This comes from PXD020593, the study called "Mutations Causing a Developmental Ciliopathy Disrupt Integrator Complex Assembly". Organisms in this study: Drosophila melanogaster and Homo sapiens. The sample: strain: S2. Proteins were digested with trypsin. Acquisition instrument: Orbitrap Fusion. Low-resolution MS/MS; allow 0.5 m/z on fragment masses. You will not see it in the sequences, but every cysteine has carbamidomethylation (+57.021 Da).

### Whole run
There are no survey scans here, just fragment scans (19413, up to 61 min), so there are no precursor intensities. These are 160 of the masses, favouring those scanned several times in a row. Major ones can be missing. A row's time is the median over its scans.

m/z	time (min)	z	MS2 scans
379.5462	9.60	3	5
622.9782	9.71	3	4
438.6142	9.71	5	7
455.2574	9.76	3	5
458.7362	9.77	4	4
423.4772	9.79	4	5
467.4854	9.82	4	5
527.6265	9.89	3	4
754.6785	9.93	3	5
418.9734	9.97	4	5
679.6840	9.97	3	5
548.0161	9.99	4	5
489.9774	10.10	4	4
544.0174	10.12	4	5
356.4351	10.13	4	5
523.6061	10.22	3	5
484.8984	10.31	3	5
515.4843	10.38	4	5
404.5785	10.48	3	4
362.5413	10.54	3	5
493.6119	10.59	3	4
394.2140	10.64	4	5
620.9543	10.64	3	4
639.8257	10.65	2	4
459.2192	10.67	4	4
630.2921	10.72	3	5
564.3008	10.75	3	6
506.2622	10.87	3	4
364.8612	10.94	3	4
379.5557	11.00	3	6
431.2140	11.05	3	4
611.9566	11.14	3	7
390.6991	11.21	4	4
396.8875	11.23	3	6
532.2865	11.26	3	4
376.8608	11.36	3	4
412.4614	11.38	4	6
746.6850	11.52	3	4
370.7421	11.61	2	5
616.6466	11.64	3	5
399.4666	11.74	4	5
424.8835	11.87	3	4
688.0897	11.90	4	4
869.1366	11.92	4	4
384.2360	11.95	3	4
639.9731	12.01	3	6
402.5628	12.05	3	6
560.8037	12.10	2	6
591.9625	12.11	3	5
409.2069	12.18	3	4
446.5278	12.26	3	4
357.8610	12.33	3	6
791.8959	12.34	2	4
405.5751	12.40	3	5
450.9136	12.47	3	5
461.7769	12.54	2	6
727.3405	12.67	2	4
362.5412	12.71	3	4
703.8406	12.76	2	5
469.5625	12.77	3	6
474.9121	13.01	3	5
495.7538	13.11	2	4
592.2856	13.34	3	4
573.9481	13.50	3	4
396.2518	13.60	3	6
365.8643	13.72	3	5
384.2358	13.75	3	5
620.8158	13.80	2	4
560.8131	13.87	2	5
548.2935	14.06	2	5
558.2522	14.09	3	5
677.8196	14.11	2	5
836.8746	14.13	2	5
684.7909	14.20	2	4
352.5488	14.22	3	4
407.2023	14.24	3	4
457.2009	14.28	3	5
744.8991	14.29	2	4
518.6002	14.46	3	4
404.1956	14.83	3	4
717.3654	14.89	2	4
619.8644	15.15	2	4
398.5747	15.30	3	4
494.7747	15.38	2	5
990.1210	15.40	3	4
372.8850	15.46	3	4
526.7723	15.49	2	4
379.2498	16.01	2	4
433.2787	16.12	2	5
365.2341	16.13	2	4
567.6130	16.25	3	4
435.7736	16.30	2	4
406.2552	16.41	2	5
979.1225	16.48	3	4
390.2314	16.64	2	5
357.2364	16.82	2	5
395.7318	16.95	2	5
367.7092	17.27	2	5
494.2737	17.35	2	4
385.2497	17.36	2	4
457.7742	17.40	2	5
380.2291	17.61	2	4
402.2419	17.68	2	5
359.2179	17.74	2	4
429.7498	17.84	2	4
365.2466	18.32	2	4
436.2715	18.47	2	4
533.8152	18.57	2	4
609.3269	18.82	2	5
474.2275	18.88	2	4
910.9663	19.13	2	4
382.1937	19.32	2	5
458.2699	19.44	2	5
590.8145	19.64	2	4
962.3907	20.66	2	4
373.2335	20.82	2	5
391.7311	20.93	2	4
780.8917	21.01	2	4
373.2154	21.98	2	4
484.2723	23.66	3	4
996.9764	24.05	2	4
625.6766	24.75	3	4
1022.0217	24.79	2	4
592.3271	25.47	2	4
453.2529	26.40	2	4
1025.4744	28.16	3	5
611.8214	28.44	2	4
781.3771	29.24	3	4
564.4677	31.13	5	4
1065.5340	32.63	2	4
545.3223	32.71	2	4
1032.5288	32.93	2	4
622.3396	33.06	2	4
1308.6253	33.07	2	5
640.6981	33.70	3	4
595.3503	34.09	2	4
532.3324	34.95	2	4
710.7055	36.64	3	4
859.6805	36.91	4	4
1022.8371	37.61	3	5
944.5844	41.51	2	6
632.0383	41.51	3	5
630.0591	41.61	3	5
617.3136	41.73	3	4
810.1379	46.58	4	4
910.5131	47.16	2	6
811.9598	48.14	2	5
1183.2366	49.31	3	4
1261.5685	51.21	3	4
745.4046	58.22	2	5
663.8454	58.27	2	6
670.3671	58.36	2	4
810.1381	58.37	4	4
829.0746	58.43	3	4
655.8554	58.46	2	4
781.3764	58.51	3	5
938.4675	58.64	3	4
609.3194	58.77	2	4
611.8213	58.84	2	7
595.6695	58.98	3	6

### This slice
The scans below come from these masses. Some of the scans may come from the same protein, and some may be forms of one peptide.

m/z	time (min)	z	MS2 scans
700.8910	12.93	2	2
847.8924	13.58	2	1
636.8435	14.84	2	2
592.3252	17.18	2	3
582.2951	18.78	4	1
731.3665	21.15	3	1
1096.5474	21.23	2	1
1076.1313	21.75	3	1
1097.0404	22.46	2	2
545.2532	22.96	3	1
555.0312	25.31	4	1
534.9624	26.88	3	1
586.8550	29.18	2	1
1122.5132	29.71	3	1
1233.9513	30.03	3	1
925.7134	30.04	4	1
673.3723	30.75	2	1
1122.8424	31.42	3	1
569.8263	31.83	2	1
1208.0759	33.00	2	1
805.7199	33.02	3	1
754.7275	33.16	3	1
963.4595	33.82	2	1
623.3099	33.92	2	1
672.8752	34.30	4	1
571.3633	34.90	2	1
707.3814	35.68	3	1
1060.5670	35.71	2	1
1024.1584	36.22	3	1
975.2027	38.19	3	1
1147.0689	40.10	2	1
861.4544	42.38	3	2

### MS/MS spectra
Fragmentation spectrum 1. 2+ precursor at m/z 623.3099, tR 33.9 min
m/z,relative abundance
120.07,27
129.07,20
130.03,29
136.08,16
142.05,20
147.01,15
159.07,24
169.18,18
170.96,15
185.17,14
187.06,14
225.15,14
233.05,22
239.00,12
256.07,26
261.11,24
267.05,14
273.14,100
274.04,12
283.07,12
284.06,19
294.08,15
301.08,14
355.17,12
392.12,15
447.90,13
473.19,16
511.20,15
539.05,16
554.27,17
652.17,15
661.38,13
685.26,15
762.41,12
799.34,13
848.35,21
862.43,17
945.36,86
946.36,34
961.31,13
Proposed peptide: NWPYMFLFK
Conf.: 99%
From: LD26007p (meso18E, Q9V3Z3)
Peak identities: 120.07 imm F, 129.07 y1-18, 130.03 y1-17, 136.08 imm Y, 147.01 y1, 159.07 imm W, 273.14 a2, 283.07 b2-18, 284.06 b2-17, 294.08 y2, 301.08 b2, 473.19 y7^2+, 554.27 y4, 685.26 y5, 848.35 y6, 945.36 y7, 946.36 y7 M+1

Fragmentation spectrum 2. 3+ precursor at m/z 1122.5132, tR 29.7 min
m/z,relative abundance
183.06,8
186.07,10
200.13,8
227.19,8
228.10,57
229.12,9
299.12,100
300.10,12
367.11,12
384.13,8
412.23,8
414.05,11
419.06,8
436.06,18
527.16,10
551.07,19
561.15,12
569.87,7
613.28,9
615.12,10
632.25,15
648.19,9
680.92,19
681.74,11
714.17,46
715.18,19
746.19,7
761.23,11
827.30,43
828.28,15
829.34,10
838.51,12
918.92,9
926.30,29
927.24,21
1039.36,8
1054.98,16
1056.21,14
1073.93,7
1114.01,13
Proposed peptide: INAIDFAPNGEHLISCSEDDQIVIYDCEK
Conf.: 90%
From: WD repeat-containing protein 82 (Wdr82, Q9VLN1)
Peak identities: 200.13 a2, 228.10 b2, 299.12 b3, 384.13 a4, 412.23 b4, 414.05 y6^2+, 419.06 y3-17, 436.06 y3, 527.16 b5, 551.07 y4, 714.17 y5, 715.18 y5 M+1, 827.30 y6, 828.28 y6 M+1, 926.30 y7, 927.24 y7 M+1, 1039.36 y8

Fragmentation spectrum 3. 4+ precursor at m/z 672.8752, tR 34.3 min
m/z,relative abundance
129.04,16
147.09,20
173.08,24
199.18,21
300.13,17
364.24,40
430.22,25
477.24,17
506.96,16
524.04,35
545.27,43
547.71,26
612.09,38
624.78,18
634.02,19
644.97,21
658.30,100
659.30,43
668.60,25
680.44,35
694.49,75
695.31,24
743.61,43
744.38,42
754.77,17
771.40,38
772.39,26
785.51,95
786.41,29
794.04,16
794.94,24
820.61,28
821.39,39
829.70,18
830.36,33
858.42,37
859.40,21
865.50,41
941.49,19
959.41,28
Proposed peptide: IIHLLNDQHM[+15.9949]GVVTAATSLIDALVK
Conf.: 99%
From: AP-2 complex subunit alpha (AP-2alpha, P91926)
Peak identities: 129.04 y1-18, 147.09 y1, 199.18 a2, 364.24 b3, 430.22 y4, 477.24 b4, 545.27 y5, 644.97 b11^2+, 658.30 y6, 659.30 y6 M+1, 668.60 parent-18^4+, 694.49 b12^2+, 743.61 b13^2+, 771.40 y7, 785.51 b14-18^2+, 794.04 y16-18^2+ or b14^2+, 830.36 b15^2+, 858.42 y8, 859.40 y8 M+1, 865.50 b16^2+, 941.49 y9-18, 959.41 y9 or b18^2+

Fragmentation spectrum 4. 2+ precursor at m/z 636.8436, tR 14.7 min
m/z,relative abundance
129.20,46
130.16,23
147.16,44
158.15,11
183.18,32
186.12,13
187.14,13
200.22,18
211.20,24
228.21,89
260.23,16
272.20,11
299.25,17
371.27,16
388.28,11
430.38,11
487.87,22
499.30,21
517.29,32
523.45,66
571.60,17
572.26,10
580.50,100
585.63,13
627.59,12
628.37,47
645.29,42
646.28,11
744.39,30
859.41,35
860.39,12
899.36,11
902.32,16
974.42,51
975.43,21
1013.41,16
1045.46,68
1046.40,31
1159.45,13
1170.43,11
Proposed peptide: LNADDVKEQIK
Conf.: 99%
From: Small ribosomal subunit protein uS15 (RpS13, Q03334)
Peak identities: 129.20 y1-18, 147.16 y1, 200.22 a2, 211.20 b2-17, 228.21 b2, 260.23 y2, 299.25 b3, 371.27 y3-17, 388.28 y3, 430.38 y7^2+, 487.87 y8^2+, 499.30 y4-18, 517.29 y4, 523.45 y9^2+, 580.50 y10^2+, 645.29 y5, 646.28 y5 M+1, 744.39 y6, 859.41 y7, 860.39 y7 M+1, 974.42 y8, 975.43 y8 M+1, 1013.41 b9, 1045.46 y9, 1046.40 y9 M+1, 1159.45 y10

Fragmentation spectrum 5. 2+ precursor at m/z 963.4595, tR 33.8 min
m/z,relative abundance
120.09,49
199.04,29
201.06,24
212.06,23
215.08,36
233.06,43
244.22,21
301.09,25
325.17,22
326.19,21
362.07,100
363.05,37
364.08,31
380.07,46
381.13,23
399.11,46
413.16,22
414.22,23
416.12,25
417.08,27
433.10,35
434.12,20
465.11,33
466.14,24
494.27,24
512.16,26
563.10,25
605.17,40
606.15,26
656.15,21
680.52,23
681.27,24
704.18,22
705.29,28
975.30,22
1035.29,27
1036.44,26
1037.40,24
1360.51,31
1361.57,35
Proposed peptide: VVAELYDQGIFDQGDLSG
Conf.: 60%
Other contenders: other 40%
From: Poly(U)-binding-splicing factor hfp (hfp, Q8T6B9), if the peptide is right
Peak identities: 120.09 imm F, 199.04 b2, 399.11 b4, 494.27 b5-18, 512.16 b5, 975.30 b9

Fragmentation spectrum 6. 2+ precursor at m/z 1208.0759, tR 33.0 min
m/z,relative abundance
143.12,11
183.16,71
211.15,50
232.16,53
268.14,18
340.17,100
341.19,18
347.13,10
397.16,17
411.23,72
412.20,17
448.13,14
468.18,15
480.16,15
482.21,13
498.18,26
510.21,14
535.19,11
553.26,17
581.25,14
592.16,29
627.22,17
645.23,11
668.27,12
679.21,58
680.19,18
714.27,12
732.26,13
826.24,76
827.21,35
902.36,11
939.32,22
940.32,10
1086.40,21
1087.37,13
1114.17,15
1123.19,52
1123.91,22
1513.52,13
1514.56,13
Proposed peptide: GIPIEASFSPDSQFIFSGSTDGR
Conf.: 99%
From: WD repeat-containing protein 82 (Wdr82, Q9VLN1)
Peak identities: 143.12 a2, 232.16 y2, 268.14 b3, 347.13 y3, 448.13 y4, 482.21 a5, 510.21 b5, 535.19 y5, 553.26 a6, 581.25 b6, 592.16 y6, 668.27 b7, 679.21 y7, 680.19 y7 M+1, 826.24 y8, 827.21 y8 M+1, 902.36 b9, 939.32 y9, 940.32 y9 M+1, 1086.40 y10, 1087.37 y10 M+1, 1123.19 y21^2+, 1513.52 y14, 1514.56 y14 M+1

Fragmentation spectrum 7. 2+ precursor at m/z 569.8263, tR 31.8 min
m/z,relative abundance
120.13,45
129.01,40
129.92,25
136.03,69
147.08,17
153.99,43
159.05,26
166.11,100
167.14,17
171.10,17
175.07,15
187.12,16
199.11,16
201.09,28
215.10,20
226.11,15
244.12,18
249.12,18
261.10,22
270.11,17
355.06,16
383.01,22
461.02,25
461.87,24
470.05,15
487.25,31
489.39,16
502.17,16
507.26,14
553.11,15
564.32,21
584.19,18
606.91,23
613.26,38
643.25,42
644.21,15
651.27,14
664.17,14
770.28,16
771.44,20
Proposed peptide: [-17.0265]-QAAELGVLLNK
Conf.: 99%
From: LD26007p (meso18E, Q9V3Z3)
Peak identities: 129.01 y1-18, 147.08 y1, 226.11 a3, 244.12 y2-17, 261.10 y2, 355.06 a4, 383.01 b4, 487.25 y4, 553.11 b6, 643.25 y6, 644.21 y6 M+1

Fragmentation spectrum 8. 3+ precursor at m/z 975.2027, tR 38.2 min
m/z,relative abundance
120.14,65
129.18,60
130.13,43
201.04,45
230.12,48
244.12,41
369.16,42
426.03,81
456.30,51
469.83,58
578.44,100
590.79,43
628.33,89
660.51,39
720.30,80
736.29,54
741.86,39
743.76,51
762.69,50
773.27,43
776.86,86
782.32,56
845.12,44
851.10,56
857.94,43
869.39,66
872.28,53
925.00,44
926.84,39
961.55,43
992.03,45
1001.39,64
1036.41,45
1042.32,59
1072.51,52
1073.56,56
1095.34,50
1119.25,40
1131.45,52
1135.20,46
Proposed peptide: VIKHEEGGYAAVANIANLAEALTDIVIK with an M+1 precursor
Conf.: 90%
From: LD24482p (Dref, Q86NK7)
Peak identities: 578.44 b11^2+, 720.30 b14^2+, 736.29 b6, 776.86 b15^2+, 869.39 b17^2+, 872.28 y8, 961.55 b19^2+, 1001.39 y9, 1072.51 y10

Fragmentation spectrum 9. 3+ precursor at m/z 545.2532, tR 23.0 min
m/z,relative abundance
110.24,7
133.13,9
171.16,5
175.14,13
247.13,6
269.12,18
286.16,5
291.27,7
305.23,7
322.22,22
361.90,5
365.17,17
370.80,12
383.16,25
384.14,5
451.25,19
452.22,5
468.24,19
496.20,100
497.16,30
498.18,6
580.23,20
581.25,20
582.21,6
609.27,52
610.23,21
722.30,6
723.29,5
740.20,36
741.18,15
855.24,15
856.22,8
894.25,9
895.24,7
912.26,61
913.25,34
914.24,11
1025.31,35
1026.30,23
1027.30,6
Proposed peptide: HMNLILGDCEEFR
Conf.: 99%
From: Small nuclear ribonucleoprotein-associated protein B (SmB, Q05856)
Peak identities: 175.14 y1, 269.12 b2, 322.22 y2, 361.90 b6^2+, 365.17 b3-18, 370.80 y5^2+, 383.16 b3, 384.14 b3 M+1, 451.25 y3, 452.22 y3 M+1, 468.24 a4, 496.20 b4, 497.16 b4 M+1, 580.23 y4, 609.27 b5, 610.23 b5 M+1, 740.20 y5, 741.18 y5 M+1, 855.24 y6, 856.22 y6 M+1, 894.25 b8 or y7-18, 912.26 y7, 913.25 y7 M+1, 1025.31 y8, 1026.30 y8 M+1

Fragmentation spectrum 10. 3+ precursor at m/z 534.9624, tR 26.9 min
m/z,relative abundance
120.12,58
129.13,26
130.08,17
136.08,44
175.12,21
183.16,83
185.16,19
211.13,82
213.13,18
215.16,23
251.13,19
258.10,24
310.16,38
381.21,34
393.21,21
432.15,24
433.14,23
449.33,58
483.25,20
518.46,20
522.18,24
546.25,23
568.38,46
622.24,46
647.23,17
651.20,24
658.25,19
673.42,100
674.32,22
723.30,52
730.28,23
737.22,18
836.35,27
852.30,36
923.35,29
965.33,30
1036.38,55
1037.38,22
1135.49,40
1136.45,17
Proposed peptide: SGIPLVAIDDAFKEK
Conf.: 99%
From: Nuclear RNA export factor 1 (sbr, Q9U1H9)
Peak identities: 120.12 imm F, 258.10 b3, 449.33 y12^3+, 483.25 y8^2+, 568.38 y10^2+, 622.24 y5, 673.42 y12^2+, 730.28 y13^2+, 737.22 y6, 852.30 y7, 965.33 y8, 1036.38 y9, 1037.38 y9 M+1, 1135.49 y10, 1136.45 y10 M+1

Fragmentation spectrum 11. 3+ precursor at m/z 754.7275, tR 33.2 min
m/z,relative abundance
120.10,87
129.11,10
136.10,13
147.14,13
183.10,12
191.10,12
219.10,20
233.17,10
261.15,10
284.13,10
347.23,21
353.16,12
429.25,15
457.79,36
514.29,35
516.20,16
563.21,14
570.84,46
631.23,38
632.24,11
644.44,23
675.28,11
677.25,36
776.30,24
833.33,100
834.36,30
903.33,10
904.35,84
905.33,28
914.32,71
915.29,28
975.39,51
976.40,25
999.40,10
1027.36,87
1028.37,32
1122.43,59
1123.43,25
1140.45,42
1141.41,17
Proposed peptide: PIAAYDPEGLIFAAGVNSESIK
Conf.: 99%
From: WD repeat-containing protein 82 (Wdr82, Q9VLN1)
Peak identities: 120.10 imm F, 136.10 imm Y, 147.14 y1, 183.10 a2, 347.23 y3, 353.16 b4, 429.25 b8^2+, 457.79 b9^2+, 514.29 b10^2+, 516.20 b5, 563.21 y5, 570.84 b11^2+, 631.23 b6, 632.24 b6 M+1, 644.44 b12^2+, 675.28 y13^2+, 677.25 y6, 776.30 y7, 833.33 y8, 834.36 y8 M+1, 904.35 y9, 905.33 y9 M+1, 914.32 b9, 915.29 b9 M+1, 975.39 y10, 976.40 y10 M+1, 999.40 a10, 1027.36 b10, 1028.37 b10 M+1, 1122.43 y11, 1123.43 y11 M+1, 1140.45 b11, 1141.41 b11 M+1

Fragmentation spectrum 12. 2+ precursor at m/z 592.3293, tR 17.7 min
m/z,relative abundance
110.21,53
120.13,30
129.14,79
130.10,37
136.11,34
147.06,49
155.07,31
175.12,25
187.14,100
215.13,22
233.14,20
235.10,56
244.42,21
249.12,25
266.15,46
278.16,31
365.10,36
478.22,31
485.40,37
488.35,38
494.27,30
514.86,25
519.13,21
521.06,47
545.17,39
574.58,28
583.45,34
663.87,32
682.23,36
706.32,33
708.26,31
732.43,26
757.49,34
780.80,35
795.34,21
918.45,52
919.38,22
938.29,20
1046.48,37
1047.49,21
Proposed peptide: HQEVVILSMK
Conf.: 99%
From: AP-2 complex subunit alpha (AP-2alpha, P91926)
Peak identities: 129.14 y1-18, 147.06 y1, 249.12 b2-17, 266.15 b2, 278.16 y2, 365.10 y3, 478.22 y4, 494.27 b4, 514.86 y9-18^2+, 519.13 b9^2+, 583.45 parent-18^2+, 706.32 b6, 918.45 y8, 919.38 y8 M+1, 1046.48 y9, 1047.49 y9 M+1

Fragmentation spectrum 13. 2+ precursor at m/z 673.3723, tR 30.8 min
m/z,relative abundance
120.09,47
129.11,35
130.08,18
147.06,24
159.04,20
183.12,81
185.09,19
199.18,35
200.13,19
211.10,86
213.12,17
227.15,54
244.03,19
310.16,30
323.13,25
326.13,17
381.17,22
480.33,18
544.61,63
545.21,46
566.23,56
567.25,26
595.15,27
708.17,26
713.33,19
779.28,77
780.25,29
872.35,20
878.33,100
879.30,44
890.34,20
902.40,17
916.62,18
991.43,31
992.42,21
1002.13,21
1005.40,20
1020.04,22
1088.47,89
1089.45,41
Relative to scan 10, this peptide measures about 257.14 Da lighter. Moved by the same mass: scan 10's y6 to 480.33 (y4 here), y7 to 595.15 (y5 here), y8 to 708.17 (y6 here), y9 to 779.28 (y7 here), y10 to 878.33 (y8 here).
Proposed peptide: SGIPLVAIDDAFK
Conf.: 99%
From: Nuclear RNA export factor 1 (sbr, Q9U1H9)
Peak identities: 120.09 imm F, 147.06 y1, 381.17 y7-18^2+, 480.33 y4, 544.61 y10^2+, 567.25 b6, 595.15 y5, 708.17 y6, 779.28 y7, 780.25 y7 M+1, 878.33 y8, 879.30 y8 M+1, 991.43 y9, 992.42 y9 M+1, 1088.47 y10, 1089.45 y10 M+1

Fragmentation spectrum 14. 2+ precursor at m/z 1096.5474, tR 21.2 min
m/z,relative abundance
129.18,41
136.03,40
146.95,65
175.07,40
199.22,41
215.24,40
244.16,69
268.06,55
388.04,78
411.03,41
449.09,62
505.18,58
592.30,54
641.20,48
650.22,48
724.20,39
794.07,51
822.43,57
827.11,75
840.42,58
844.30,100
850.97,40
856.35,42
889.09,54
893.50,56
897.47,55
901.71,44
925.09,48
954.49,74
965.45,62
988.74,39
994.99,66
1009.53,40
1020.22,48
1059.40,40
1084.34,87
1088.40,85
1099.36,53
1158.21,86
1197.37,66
Proposed peptide: VSVLNGDHPGPVQCVQFNPK
Conf.: 90%
From: WD repeat-containing protein 82 (Wdr82, Q9VLN1)
Peak identities: 146.95 y1, 244.16 y2, 268.06 b3-18, 505.18 y4, 822.43 b8, 840.42 y15^2+, 897.47 y16^2+, 1020.22 y8

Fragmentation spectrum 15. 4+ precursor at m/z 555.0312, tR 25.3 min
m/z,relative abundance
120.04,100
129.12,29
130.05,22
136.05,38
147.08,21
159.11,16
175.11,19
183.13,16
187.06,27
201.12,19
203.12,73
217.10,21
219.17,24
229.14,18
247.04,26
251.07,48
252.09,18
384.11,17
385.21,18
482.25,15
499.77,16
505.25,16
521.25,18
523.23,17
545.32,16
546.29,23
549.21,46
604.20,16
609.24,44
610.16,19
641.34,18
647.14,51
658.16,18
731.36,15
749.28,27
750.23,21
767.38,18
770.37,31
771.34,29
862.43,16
Proposed peptide: FMLTGSHIDAILFLHHHNN
Conf.: 90%
From: LD24482p (Dref, Q86NK7)
Peak identities: 120.04 imm F, 229.14 y2-18, 247.04 y2, 251.07 a2, 384.11 y3, 521.25 y4, 609.24 y16^3+ or a6, 647.14 y17^3+, 658.16 y5

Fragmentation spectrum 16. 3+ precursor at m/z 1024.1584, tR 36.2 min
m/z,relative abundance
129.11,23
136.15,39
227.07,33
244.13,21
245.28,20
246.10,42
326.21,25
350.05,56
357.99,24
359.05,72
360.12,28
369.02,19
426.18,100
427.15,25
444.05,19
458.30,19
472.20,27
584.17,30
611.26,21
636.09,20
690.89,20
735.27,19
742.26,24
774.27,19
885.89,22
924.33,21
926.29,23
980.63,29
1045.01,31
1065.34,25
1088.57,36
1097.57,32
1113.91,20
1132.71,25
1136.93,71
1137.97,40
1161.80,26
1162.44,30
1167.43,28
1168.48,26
Proposed peptide: YADLGDIFSELGDMSMSAPSSATLGKPPGR
Conf.: 90%
From: AT02057p (Sgip1, Q6AWD5)
Peak identities: 136.15 imm Y, 350.05 b3, 426.18 y4, 427.15 y4 M+1, 584.17 y12^2+, 611.26 y6, 924.33 y19^2+, 980.63 y20^2+, 1045.01 y21^2+, 1088.57 y22^2+, 1162.44 y23^2+, 1167.43 y12

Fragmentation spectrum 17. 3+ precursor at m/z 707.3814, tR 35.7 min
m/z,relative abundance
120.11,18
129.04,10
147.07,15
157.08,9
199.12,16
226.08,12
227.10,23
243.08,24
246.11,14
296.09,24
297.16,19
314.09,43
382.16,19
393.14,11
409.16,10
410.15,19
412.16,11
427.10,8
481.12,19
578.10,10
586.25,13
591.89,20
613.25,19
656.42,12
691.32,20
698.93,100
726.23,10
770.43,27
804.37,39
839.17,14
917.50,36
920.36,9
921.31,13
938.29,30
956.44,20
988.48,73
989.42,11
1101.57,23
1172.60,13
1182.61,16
Proposed peptide: TPESYFNVPESVALLNIVK
Conf.: 99%
From: LD26007p (meso18E, Q9V3Z3)
Peak identities: 120.11 imm F, 129.04 y1-18, 147.07 y1, 199.12 b2, 246.11 y2, 578.10 b5, 586.25 y5, 591.89 y11^2+, 770.43 y7, 839.17 b7, 920.36 b8-18, 921.31 b8-17, 938.29 b8, 956.44 y9, 1182.61 y11

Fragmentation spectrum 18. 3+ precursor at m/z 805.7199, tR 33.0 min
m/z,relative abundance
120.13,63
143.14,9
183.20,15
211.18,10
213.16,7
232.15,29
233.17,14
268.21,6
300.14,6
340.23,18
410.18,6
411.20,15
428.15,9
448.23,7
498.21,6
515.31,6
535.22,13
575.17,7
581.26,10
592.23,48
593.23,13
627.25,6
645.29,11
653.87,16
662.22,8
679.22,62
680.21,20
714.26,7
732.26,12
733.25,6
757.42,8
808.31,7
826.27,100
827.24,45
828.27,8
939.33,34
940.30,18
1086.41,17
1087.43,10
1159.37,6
The same neutral mass as scan 6, at another charge and at about the same time. Shared peaks include scan 6's y2, y4, y5, y6, y7, y8, y9 and y10.
Proposed peptide: GIPIEASFSPDSQFIFSGSTDGR
Conf.: 99%
From: WD repeat-containing protein 82 (Wdr82, Q9VLN1)
Peak identities: 120.13 imm F, 143.14 a2, 232.15 y2, 340.23 y7^2+, 448.23 y4, 535.22 y5, 575.17 y6-17, 581.26 b6, 592.23 y6, 593.23 y6 M+1, 662.22 y7-17, 679.22 y7, 680.21 y7 M+1, 757.42 y14^2+, 808.31 y8-18, 826.27 y8, 827.24 y8 M+1, 939.33 y9, 940.30 y9 M+1, 1086.41 y10, 1087.43 y10 M+1

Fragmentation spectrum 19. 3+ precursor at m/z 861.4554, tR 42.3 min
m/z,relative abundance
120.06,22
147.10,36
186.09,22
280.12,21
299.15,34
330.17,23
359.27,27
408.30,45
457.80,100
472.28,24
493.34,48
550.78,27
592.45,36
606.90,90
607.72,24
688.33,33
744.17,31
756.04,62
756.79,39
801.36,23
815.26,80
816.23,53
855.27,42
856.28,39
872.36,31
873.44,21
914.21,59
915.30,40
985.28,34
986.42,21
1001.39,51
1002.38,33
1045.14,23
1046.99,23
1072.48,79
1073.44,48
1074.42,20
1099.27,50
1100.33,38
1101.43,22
Proposed peptide: HEEGGYAAVANIANLAEALTDIVIK
Conf.: 99%
From: LD24482p (Dref, Q86NK7)
Peak identities: 147.10 y1, 359.27 y3, 408.30 b8^2+, 457.80 b9^2+, 472.28 y4, 493.34 b10^2+, 606.90 b12^2+, 688.33 y6, 744.17 b7, 756.04 b15^2+, 801.36 y7, 815.26 b8, 816.23 b8 M+1, 872.36 y8, 873.44 y8 M+1, 914.21 b9, 915.30 b9 M+1, 985.28 b10, 986.42 b10 M+1, 1001.39 y9, 1002.38 y9 M+1, 1046.99 b21-18^2+, 1072.48 y10, 1073.44 y10 M+1, 1099.27 b11, 1100.33 b11 M+1

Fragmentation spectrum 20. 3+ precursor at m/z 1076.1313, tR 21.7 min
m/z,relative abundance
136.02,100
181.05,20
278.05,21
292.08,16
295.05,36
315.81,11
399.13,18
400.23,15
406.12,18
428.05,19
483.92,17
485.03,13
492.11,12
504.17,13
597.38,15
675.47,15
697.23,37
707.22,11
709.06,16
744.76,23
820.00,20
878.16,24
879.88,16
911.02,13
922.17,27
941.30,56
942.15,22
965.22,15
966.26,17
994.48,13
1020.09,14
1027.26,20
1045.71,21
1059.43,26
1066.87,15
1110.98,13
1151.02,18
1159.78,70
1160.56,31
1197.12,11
Proposed peptide: GGYQPSMGMPSQYSYQGNSQIMHGSSQYR
Conf.: 90%
From: Ataxin-2 homolog (Atx2, Q8SWR8)
Peak identities: 136.02 imm Y, 278.05 b3, 406.12 b4, 697.23 y6, 878.16 y15^2+, 879.88 y23^3+, 922.17 y16^2+, 941.30 y25^3+, 965.22 y8, 994.48 y17-18^2+, 1110.98 y19^2+, 1159.78 y20^2+, 1197.12 b22^2+

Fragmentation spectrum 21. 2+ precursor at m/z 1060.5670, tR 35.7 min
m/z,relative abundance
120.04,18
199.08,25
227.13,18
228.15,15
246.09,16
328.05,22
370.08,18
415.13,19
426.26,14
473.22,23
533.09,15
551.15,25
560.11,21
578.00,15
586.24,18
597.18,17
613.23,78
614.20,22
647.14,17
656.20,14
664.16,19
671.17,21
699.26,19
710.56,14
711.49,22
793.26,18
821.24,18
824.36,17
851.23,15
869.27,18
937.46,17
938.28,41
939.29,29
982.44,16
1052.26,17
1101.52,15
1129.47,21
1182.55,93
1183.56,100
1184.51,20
Same neutral mass as scan 17, in a different charge state and at about the same time. Shared peaks include scan 17's b2, b5, b8, y2, y5 and y11.
Proposed peptide: TPESYFNVPESVALLNIVK
Conf.: 99%
From: LD26007p (meso18E, Q9V3Z3)
Peak identities: 120.04 imm F, 199.08 b2, 246.09 y2, 328.05 b3, 415.13 b4, 473.22 y4, 560.11 b5-18, 578.00 b5, 586.24 y5, 699.26 y6, 821.24 b7-18, 938.28 b8, 939.29 b8 M+1, 1182.55 y11

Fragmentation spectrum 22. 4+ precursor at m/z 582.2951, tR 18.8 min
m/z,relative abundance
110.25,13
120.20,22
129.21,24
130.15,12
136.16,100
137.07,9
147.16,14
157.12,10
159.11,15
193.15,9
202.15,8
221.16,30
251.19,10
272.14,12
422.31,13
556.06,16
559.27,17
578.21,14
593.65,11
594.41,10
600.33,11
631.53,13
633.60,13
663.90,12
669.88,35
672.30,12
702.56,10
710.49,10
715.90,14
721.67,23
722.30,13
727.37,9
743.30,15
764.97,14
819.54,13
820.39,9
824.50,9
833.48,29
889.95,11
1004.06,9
Proposed peptide: YGVDLIHFTHANNTAIHSSTK
Conf.: 99%
From: WD repeat-containing protein 82 (Wdr82, Q9VLN1)
Peak identities: 110.25 imm H, 120.20 imm F, 129.21 y1-18, 136.16 imm Y, 147.16 y1, 193.15 a2, 221.16 b2, 422.31 y4, 556.06 y15^3+, 559.27 y5, 669.88 y18^3+, 672.30 y6, 743.30 y7, 764.97 y14^2+, 833.48 y15^2+, 889.95 y16^2+, 1004.06 y18^2+

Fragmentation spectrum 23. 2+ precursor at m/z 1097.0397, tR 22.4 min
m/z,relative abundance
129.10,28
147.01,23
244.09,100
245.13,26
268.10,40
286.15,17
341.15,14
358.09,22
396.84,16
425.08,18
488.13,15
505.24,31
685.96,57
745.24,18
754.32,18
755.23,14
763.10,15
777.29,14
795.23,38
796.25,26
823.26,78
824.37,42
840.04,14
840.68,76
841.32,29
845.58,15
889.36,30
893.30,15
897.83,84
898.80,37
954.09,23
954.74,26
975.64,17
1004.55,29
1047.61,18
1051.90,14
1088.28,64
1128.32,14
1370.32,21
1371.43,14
Relative to scan 14, this peptide measures about 0.98 Da heavier. Recurring here: scan 14's y1, y2, y4, y15^2+ and y16^2+.
Proposed peptide: VSVLN[+0.9840]GDHPGPVQCVQFNPK
Conf.: 90%
From: WD repeat-containing protein 82 (Wdr82, Q9VLN1)
Peak identities: 147.01 y1, 244.09 y2, 268.10 b3-18, 286.15 b3, 341.15 y3-17, 358.09 y3, 488.13 y4-17, 505.24 y4, 685.96 y12^2+, 754.32 y13^2+, 795.23 a8, 823.26 b8, 824.37 b8 M+1, 840.68 y15^2+, 897.83 y16^2+, 975.64 b18^2+, 1047.61 y19^2+, 1088.28 parent-18^2+

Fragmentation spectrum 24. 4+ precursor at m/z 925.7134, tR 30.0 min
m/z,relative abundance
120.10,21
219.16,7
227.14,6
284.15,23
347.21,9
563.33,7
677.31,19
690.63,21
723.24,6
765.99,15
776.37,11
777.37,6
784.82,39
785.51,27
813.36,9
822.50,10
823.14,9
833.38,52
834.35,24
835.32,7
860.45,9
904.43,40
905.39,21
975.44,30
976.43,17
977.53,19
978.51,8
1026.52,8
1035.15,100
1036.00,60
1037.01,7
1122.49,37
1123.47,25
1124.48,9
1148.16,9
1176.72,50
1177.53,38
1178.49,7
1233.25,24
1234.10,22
Against scan 11, the neutral mass is about 1437.66 Da heavier. The peaks in common include that scan's y3, y5, y6, y7, y8, y9, y10 and y11. Moved by the same mass, divided by the ion's charge: that scan's b8^2+ to 1148.16 (b21^2+ here), b9^2+ to 1176.72 (b22^2+ here), b10^2+ to 1233.25 (b23^2+ here).
Proposed peptide: SPNCQGLMHLSGRPIAAYDPEGLIFAAGVNSESIK
Conf.: 90%
From: WD repeat-containing protein 82 (Wdr82, Q9VLN1)
Peak identities: 120.10 imm F, 347.21 y3, 563.33 y5, 677.31 y6, 690.63 b19^3+, 765.99 b21^3+, 776.37 y7, 777.37 y7 M+1, 784.82 b22^3+, 822.50 b23^3+, 833.38 y8, 834.35 y8 M+1, 904.43 y9, 905.39 y9 M+1, 975.44 y10, 976.43 y10 M+1, 977.53 b18^2+, 1035.15 b19^2+, 1122.49 y11, 1123.47 y11 M+1, 1148.16 b21^2+, 1176.72 b22^2+, 1233.25 b23^2+

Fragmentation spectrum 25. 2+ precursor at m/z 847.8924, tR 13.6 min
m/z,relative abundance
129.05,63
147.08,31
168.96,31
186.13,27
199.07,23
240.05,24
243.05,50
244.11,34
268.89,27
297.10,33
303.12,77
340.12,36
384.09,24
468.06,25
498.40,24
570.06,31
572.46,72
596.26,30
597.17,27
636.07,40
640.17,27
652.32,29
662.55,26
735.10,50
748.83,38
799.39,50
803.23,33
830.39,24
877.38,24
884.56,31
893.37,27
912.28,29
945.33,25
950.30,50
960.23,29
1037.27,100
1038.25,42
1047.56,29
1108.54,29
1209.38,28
Proposed peptide: AGNAATTASGSAVSMDQR
Conf.: 99%
From: AT02057p (Sgip1, Q6AWD5)
Peak identities: 129.05 b2, 243.05 b3, 297.10 b4-17, 303.12 y2, 468.06 b6-18, 570.06 b7-17, 636.07 y5, 640.17 b8-18, 735.10 y6, 893.37 y8, 950.30 y9, 960.23 b12, 1037.27 y10, 1038.25 y10 M+1, 1108.54 y11, 1209.38 y12

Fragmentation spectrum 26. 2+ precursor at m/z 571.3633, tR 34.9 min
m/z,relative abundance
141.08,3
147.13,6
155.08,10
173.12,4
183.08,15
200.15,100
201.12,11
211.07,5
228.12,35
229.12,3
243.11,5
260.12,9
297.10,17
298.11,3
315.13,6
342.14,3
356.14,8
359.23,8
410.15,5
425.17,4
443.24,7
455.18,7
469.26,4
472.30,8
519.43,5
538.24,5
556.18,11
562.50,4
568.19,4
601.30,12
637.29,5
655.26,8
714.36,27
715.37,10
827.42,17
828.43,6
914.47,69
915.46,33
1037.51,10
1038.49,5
Proposed peptide: NLSILELVLK
Conf.: 99%
From: Nuclear RNA export factor 1 (sbr, Q9U1H9)
Peak identities: 147.13 y1, 200.15 a2, 211.07 b2-17, 228.12 b2, 243.11 y2-17, 260.12 y2, 297.10 b3-18, 315.13 b3, 342.14 y3-17, 359.23 y3, 410.15 b4-18, 455.18 y4-17, 472.30 y4, 562.50 parent-18^2+, 601.30 y5, 714.36 y6, 715.37 y6 M+1, 827.42 y7, 828.43 y7 M+1, 914.47 y8, 915.46 y8 M+1

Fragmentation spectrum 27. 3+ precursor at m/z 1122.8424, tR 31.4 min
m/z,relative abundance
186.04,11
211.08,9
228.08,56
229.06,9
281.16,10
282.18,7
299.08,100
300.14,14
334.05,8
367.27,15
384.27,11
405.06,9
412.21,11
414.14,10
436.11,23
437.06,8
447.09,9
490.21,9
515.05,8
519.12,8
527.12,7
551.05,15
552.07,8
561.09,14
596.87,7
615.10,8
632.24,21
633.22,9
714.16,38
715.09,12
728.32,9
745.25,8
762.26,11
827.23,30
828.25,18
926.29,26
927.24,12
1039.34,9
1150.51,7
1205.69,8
Compared with scan 2, the neutral mass is about 0.99 Da heavier. The peaks in common include scan 2's b5, y3, y4, y5, y6, y6^2+, y7 and y8.
Proposed peptide: INAIDFAPN[+0.9840]GEHLISCSEDDQIVIYDCEK
Conf.: 85%
Other contenders: other 15%
From: WD repeat-containing protein 82 (Wdr82, Q9VLN1)
Peak identities: 211.08 b2-17, 228.08 b2, 281.16 b3-18, 299.08 b3, 412.21 b4, 414.14 y6^2+, 436.11 y3, 437.06 y3 M+1, 527.12 b5, 551.05 y4, 714.16 y5, 715.09 y5 M+1, 728.32 b7-17, 745.25 b7, 827.23 y6, 828.25 y6 M+1, 926.29 y7, 927.24 y7 M+1, 1039.34 y8, 1150.51 y9-17, 1205.69 y20^2+

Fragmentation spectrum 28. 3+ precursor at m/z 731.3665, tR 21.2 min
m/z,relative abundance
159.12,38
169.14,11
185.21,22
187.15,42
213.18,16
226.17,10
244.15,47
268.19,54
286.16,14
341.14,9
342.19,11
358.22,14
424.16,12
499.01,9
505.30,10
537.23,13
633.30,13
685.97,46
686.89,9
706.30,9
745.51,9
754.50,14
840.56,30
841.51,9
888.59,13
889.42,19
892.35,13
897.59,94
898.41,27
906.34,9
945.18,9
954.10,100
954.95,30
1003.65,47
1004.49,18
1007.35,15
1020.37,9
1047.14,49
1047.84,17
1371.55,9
Same neutral mass as scan 14, in a different charge state and at about the same time. Recurring here: scan 14's y2, y4, y8, y15^2+ and y16^2+.
Proposed peptide: VSVLNGDHPGPVQCVQFNPK
Conf.: 99%
From: WD repeat-containing protein 82 (Wdr82, Q9VLN1)
Peak identities: 159.12 a2, 169.14 b2-18, 187.15 b2, 226.17 y2-18, 244.15 y2, 268.19 b3-18, 286.16 b3, 341.14 y3-17, 358.22 y3, 505.30 y4, 537.23 b11^2+, 633.30 y5, 685.97 y12^2+, 754.50 y13^2+, 840.56 y15^2+, 888.59 y16-18^2+, 892.35 y7, 897.59 y16^2+, 945.18 y17-18^2+, 954.10 y17^2+, 1003.65 y18^2+, 1020.37 y8, 1047.14 y19^2+

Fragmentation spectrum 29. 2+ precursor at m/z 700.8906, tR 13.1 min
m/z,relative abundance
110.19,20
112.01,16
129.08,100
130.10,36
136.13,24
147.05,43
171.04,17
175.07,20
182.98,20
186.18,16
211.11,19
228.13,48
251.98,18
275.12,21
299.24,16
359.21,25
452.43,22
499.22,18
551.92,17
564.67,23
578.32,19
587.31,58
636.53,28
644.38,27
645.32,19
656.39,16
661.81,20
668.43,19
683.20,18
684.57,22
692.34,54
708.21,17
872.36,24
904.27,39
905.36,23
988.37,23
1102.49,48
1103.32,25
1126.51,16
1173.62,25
Compared with scan 4, this peptide measures about 128.09 Da heavier. The peaks in common include scan 4's b2, b3 and y1. Moved by the same mass, divided by the ion's charge: scan 4's y4 to 645.32 (y5 here), y6 to 872.36 (y7 here), y8 to 1102.49 (y9 here), y8^2+ to 551.92 (y9^2+ here), y9 to 1173.62 (y10 here).
Proposed peptide: LNADDVKEQIKK
Conf.: 99%
From: Small ribosomal subunit protein uS15 (RpS13, Q03334)
Peak identities: 129.08 y1-18, 147.05 y1, 211.11 b2-17, 228.13 b2, 275.12 y2, 299.24 b3, 499.22 y4-17, 551.92 y9^2+, 578.32 y10-18^2+, 587.31 y10^2+, 644.38 y11^2+, 645.32 y5, 872.36 y7, 1102.49 y9, 1103.32 y9 M+1, 1126.51 b10, 1173.62 y10

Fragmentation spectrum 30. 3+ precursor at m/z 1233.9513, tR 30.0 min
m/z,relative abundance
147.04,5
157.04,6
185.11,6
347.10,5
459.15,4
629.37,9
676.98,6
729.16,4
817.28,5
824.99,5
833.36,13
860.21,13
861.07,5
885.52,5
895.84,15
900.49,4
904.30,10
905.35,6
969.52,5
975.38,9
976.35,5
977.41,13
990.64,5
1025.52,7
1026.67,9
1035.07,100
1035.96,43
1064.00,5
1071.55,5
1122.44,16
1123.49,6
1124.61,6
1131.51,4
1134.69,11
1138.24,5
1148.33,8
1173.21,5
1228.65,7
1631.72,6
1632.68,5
Same neutral mass as scan 24, in a different charge state and at about the same time. Recurring here: that scan's b18^2+, b19^2+, b21^2+, y3, y8, y9, y10 and y11.
Proposed peptide: SPNCQGLMHLSGRPIAAYDPEGLIFAAGVNSESIK
Conf.: 99%
From: WD repeat-containing protein 82 (Wdr82, Q9VLN1)
Peak identities: 147.04 y1, 157.04 a2, 185.11 b2, 347.10 y3, 729.16 a7, 824.99 b15^2+, 833.36 y8, 895.84 b17^2+, 904.30 y9, 905.35 y9 M+1, 975.38 y10, 976.35 y10 M+1, 977.41 b18^2+, 1025.52 b9, 1026.67 y20^2+, 1035.07 b19^2+, 1122.44 y11, 1123.49 y11 M+1, 1131.51 y22^2+, 1134.69 y32^3+, 1138.24 b10, 1148.33 b21^2+

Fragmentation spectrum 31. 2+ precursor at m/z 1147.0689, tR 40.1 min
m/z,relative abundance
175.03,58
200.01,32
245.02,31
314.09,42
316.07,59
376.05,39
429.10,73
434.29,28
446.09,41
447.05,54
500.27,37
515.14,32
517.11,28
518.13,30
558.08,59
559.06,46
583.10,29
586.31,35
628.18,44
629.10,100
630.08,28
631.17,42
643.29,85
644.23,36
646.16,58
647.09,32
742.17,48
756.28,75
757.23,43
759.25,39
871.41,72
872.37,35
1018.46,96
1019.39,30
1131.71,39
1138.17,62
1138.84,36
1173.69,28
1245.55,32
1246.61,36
Proposed peptide: QAMDEAIASMNLFDLGGQLLR
Conf.: 99%
From: Poly(U)-binding-splicing factor hfp (hfp, Q8T6B9)
Peak identities: 175.03 y1, 200.01 b2, 314.09 b3-17, 429.10 b4-17, 446.09 b4, 558.08 b5-17, 586.31 y5, 628.18 b6-18, 629.10 b6-17, 630.08 b6-17 M+1, 643.29 y6, 644.23 y6 M+1, 646.16 b6, 647.09 b6 M+1, 756.28 y7, 757.23 y7 M+1, 759.25 b7, 871.41 y8, 872.37 y8 M+1, 1018.46 y9, 1019.39 y9 M+1, 1131.71 y10, 1138.17 parent-18^2+, 1245.55 y11

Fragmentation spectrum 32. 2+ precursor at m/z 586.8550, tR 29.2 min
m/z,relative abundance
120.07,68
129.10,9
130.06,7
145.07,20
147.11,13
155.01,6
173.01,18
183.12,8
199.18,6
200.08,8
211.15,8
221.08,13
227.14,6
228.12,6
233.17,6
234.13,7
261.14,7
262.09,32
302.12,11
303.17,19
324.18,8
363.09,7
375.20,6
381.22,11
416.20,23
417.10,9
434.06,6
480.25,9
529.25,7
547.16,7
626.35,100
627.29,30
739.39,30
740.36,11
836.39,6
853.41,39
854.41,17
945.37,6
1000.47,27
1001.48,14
Proposed peptide: ATFNLPIIGVK
Conf.: 99%
From: Ribosome biogenesis protein NSA2 homolog (Ip259, O76994)
Peak identities: 120.07 imm F, 129.10 y1-18, 145.07 a2, 147.11 y1, 155.01 b2-18, 173.01 b2, 302.12 b3-18, 303.17 y3, 416.20 y4, 434.06 b4, 547.16 b5, 626.35 y6, 627.29 y6 M+1, 739.39 y7, 836.39 y8-17, 853.41 y8, 854.41 y8 M+1, 1000.47 y9, 1001.48 y9 M+1

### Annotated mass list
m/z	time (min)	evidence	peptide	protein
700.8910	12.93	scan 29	LNADDVKEQIKK	RpS13
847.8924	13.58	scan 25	AGNAATTASGSAVSMDQR	Sgip1
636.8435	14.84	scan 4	LNADDVKEQIK	RpS13
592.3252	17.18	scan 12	HQEVVILSMK	AP-2alpha
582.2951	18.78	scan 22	YGVDLIHFTHANNTAIHSSTK	Wdr82
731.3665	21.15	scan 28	VSVLNGDHPGPVQCVQFNPK	Wdr82
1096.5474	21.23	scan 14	VSVLNGDHPGPVQCVQFNPK	Wdr82
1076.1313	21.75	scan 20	GGYQPSMGMPSQYSYQGNSQIMHGSSQYR	Atx2
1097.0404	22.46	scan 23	VSVLN[+0.9840]GDHPGPVQCVQFNPK	Wdr82
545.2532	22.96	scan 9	HMNLILGDCEEFR	SmB
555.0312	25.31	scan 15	FMLTGSHIDAILFLHHHNN	Dref
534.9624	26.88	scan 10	SGIPLVAIDDAFKEK	sbr
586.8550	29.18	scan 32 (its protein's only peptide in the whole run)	ATFNLPIIGVK	Ip259 (rests on one peptide)
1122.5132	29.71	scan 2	INAIDFAPNGEHLISCSEDDQIVIYDCEK	Wdr82
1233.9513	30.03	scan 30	SPNCQGLMHLSGRPIAAYDPEGLIFAAGVNSESIK	Wdr82
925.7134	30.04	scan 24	SPNCQGLMHLSGRPIAAYDPEGLIFAAGVNSESIK	Wdr82
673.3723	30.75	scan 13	SGIPLVAIDDAFK	sbr
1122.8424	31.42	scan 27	INAIDFAPN[+0.9840]GEHLISCSEDDQIVIYDCEK	Wdr82
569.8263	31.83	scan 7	[-17.0265]-QAAELGVLLNK	meso18E
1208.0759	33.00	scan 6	GIPIEASFSPDSQFIFSGSTDGR	Wdr82
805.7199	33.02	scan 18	GIPIEASFSPDSQFIFSGSTDGR	Wdr82
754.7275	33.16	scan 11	PIAAYDPEGLIFAAGVNSESIK	Wdr82
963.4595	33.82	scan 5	VVAELYDQGIFDQGDLSG (uncertain)	hfp, if the peptide is right
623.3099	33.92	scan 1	NWPYMFLFK	meso18E
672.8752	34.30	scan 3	IIHLLNDQHM[+15.9949]GVVTAATSLIDALVK	AP-2alpha
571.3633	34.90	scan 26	NLSILELVLK	sbr
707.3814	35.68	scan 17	TPESYFNVPESVALLNIVK	meso18E
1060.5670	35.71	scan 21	TPESYFNVPESVALLNIVK	meso18E
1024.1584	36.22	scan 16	YADLGDIFSELGDMSMSAPSSATLGKPPGR	Sgip1
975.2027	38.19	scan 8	VIKHEEGGYAAVANIANLAEALTDIVIK with an M+1 precursor	Dref
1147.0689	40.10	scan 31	QAMDEAIASMNLFDLGGQLLR	hfp
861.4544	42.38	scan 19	HEEGGYAAVANIANLAEALTDIVIK	Dref

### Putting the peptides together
- Scans 1, 7, 17 and 21: 3 peptides of LD26007p (meso18E, Q9V3Z3). These scans cover residues 21-39, 103-111 and 146-156 of its 553 residues.
- Scans 2, 6, 11, 14, 18, 22, 23, 24, 27, 28 and 30: 6 peptides of WD repeat-containing protein 82 (Wdr82, Q9VLN1). These scans cover residues 26-54, 66-86, 140-174, 242-264 and 276-295 of its 317 residues.
- Scans 3 and 12: 2 peptides of AP-2 complex subunit alpha (AP-2alpha, P91926). These scans cover residues 191-215 and 369-378 of its 940 residues.
- Scans 4 and 29: 2 peptides of Small ribosomal subunit protein uS15 (RpS13, Q03334). These scans cover residues 28-39 of its 151 residues.
- Scans 8, 15 and 19: 3 peptides of LD24482p (Dref, Q86NK7). These scans cover residues 208-235 and 691-709 of its 709 residues.
- Scans 10, 13 and 26: 3 peptides of Nuclear RNA export factor 1 (sbr, Q9U1H9). These scans cover residues 188-202 and 303-312 of its 672 residues.
- Scans 16 and 25: 2 peptides of AT02057p (Sgip1, Q6AWD5). These scans cover residues 302-319 and 812-841 of its 1220 residues.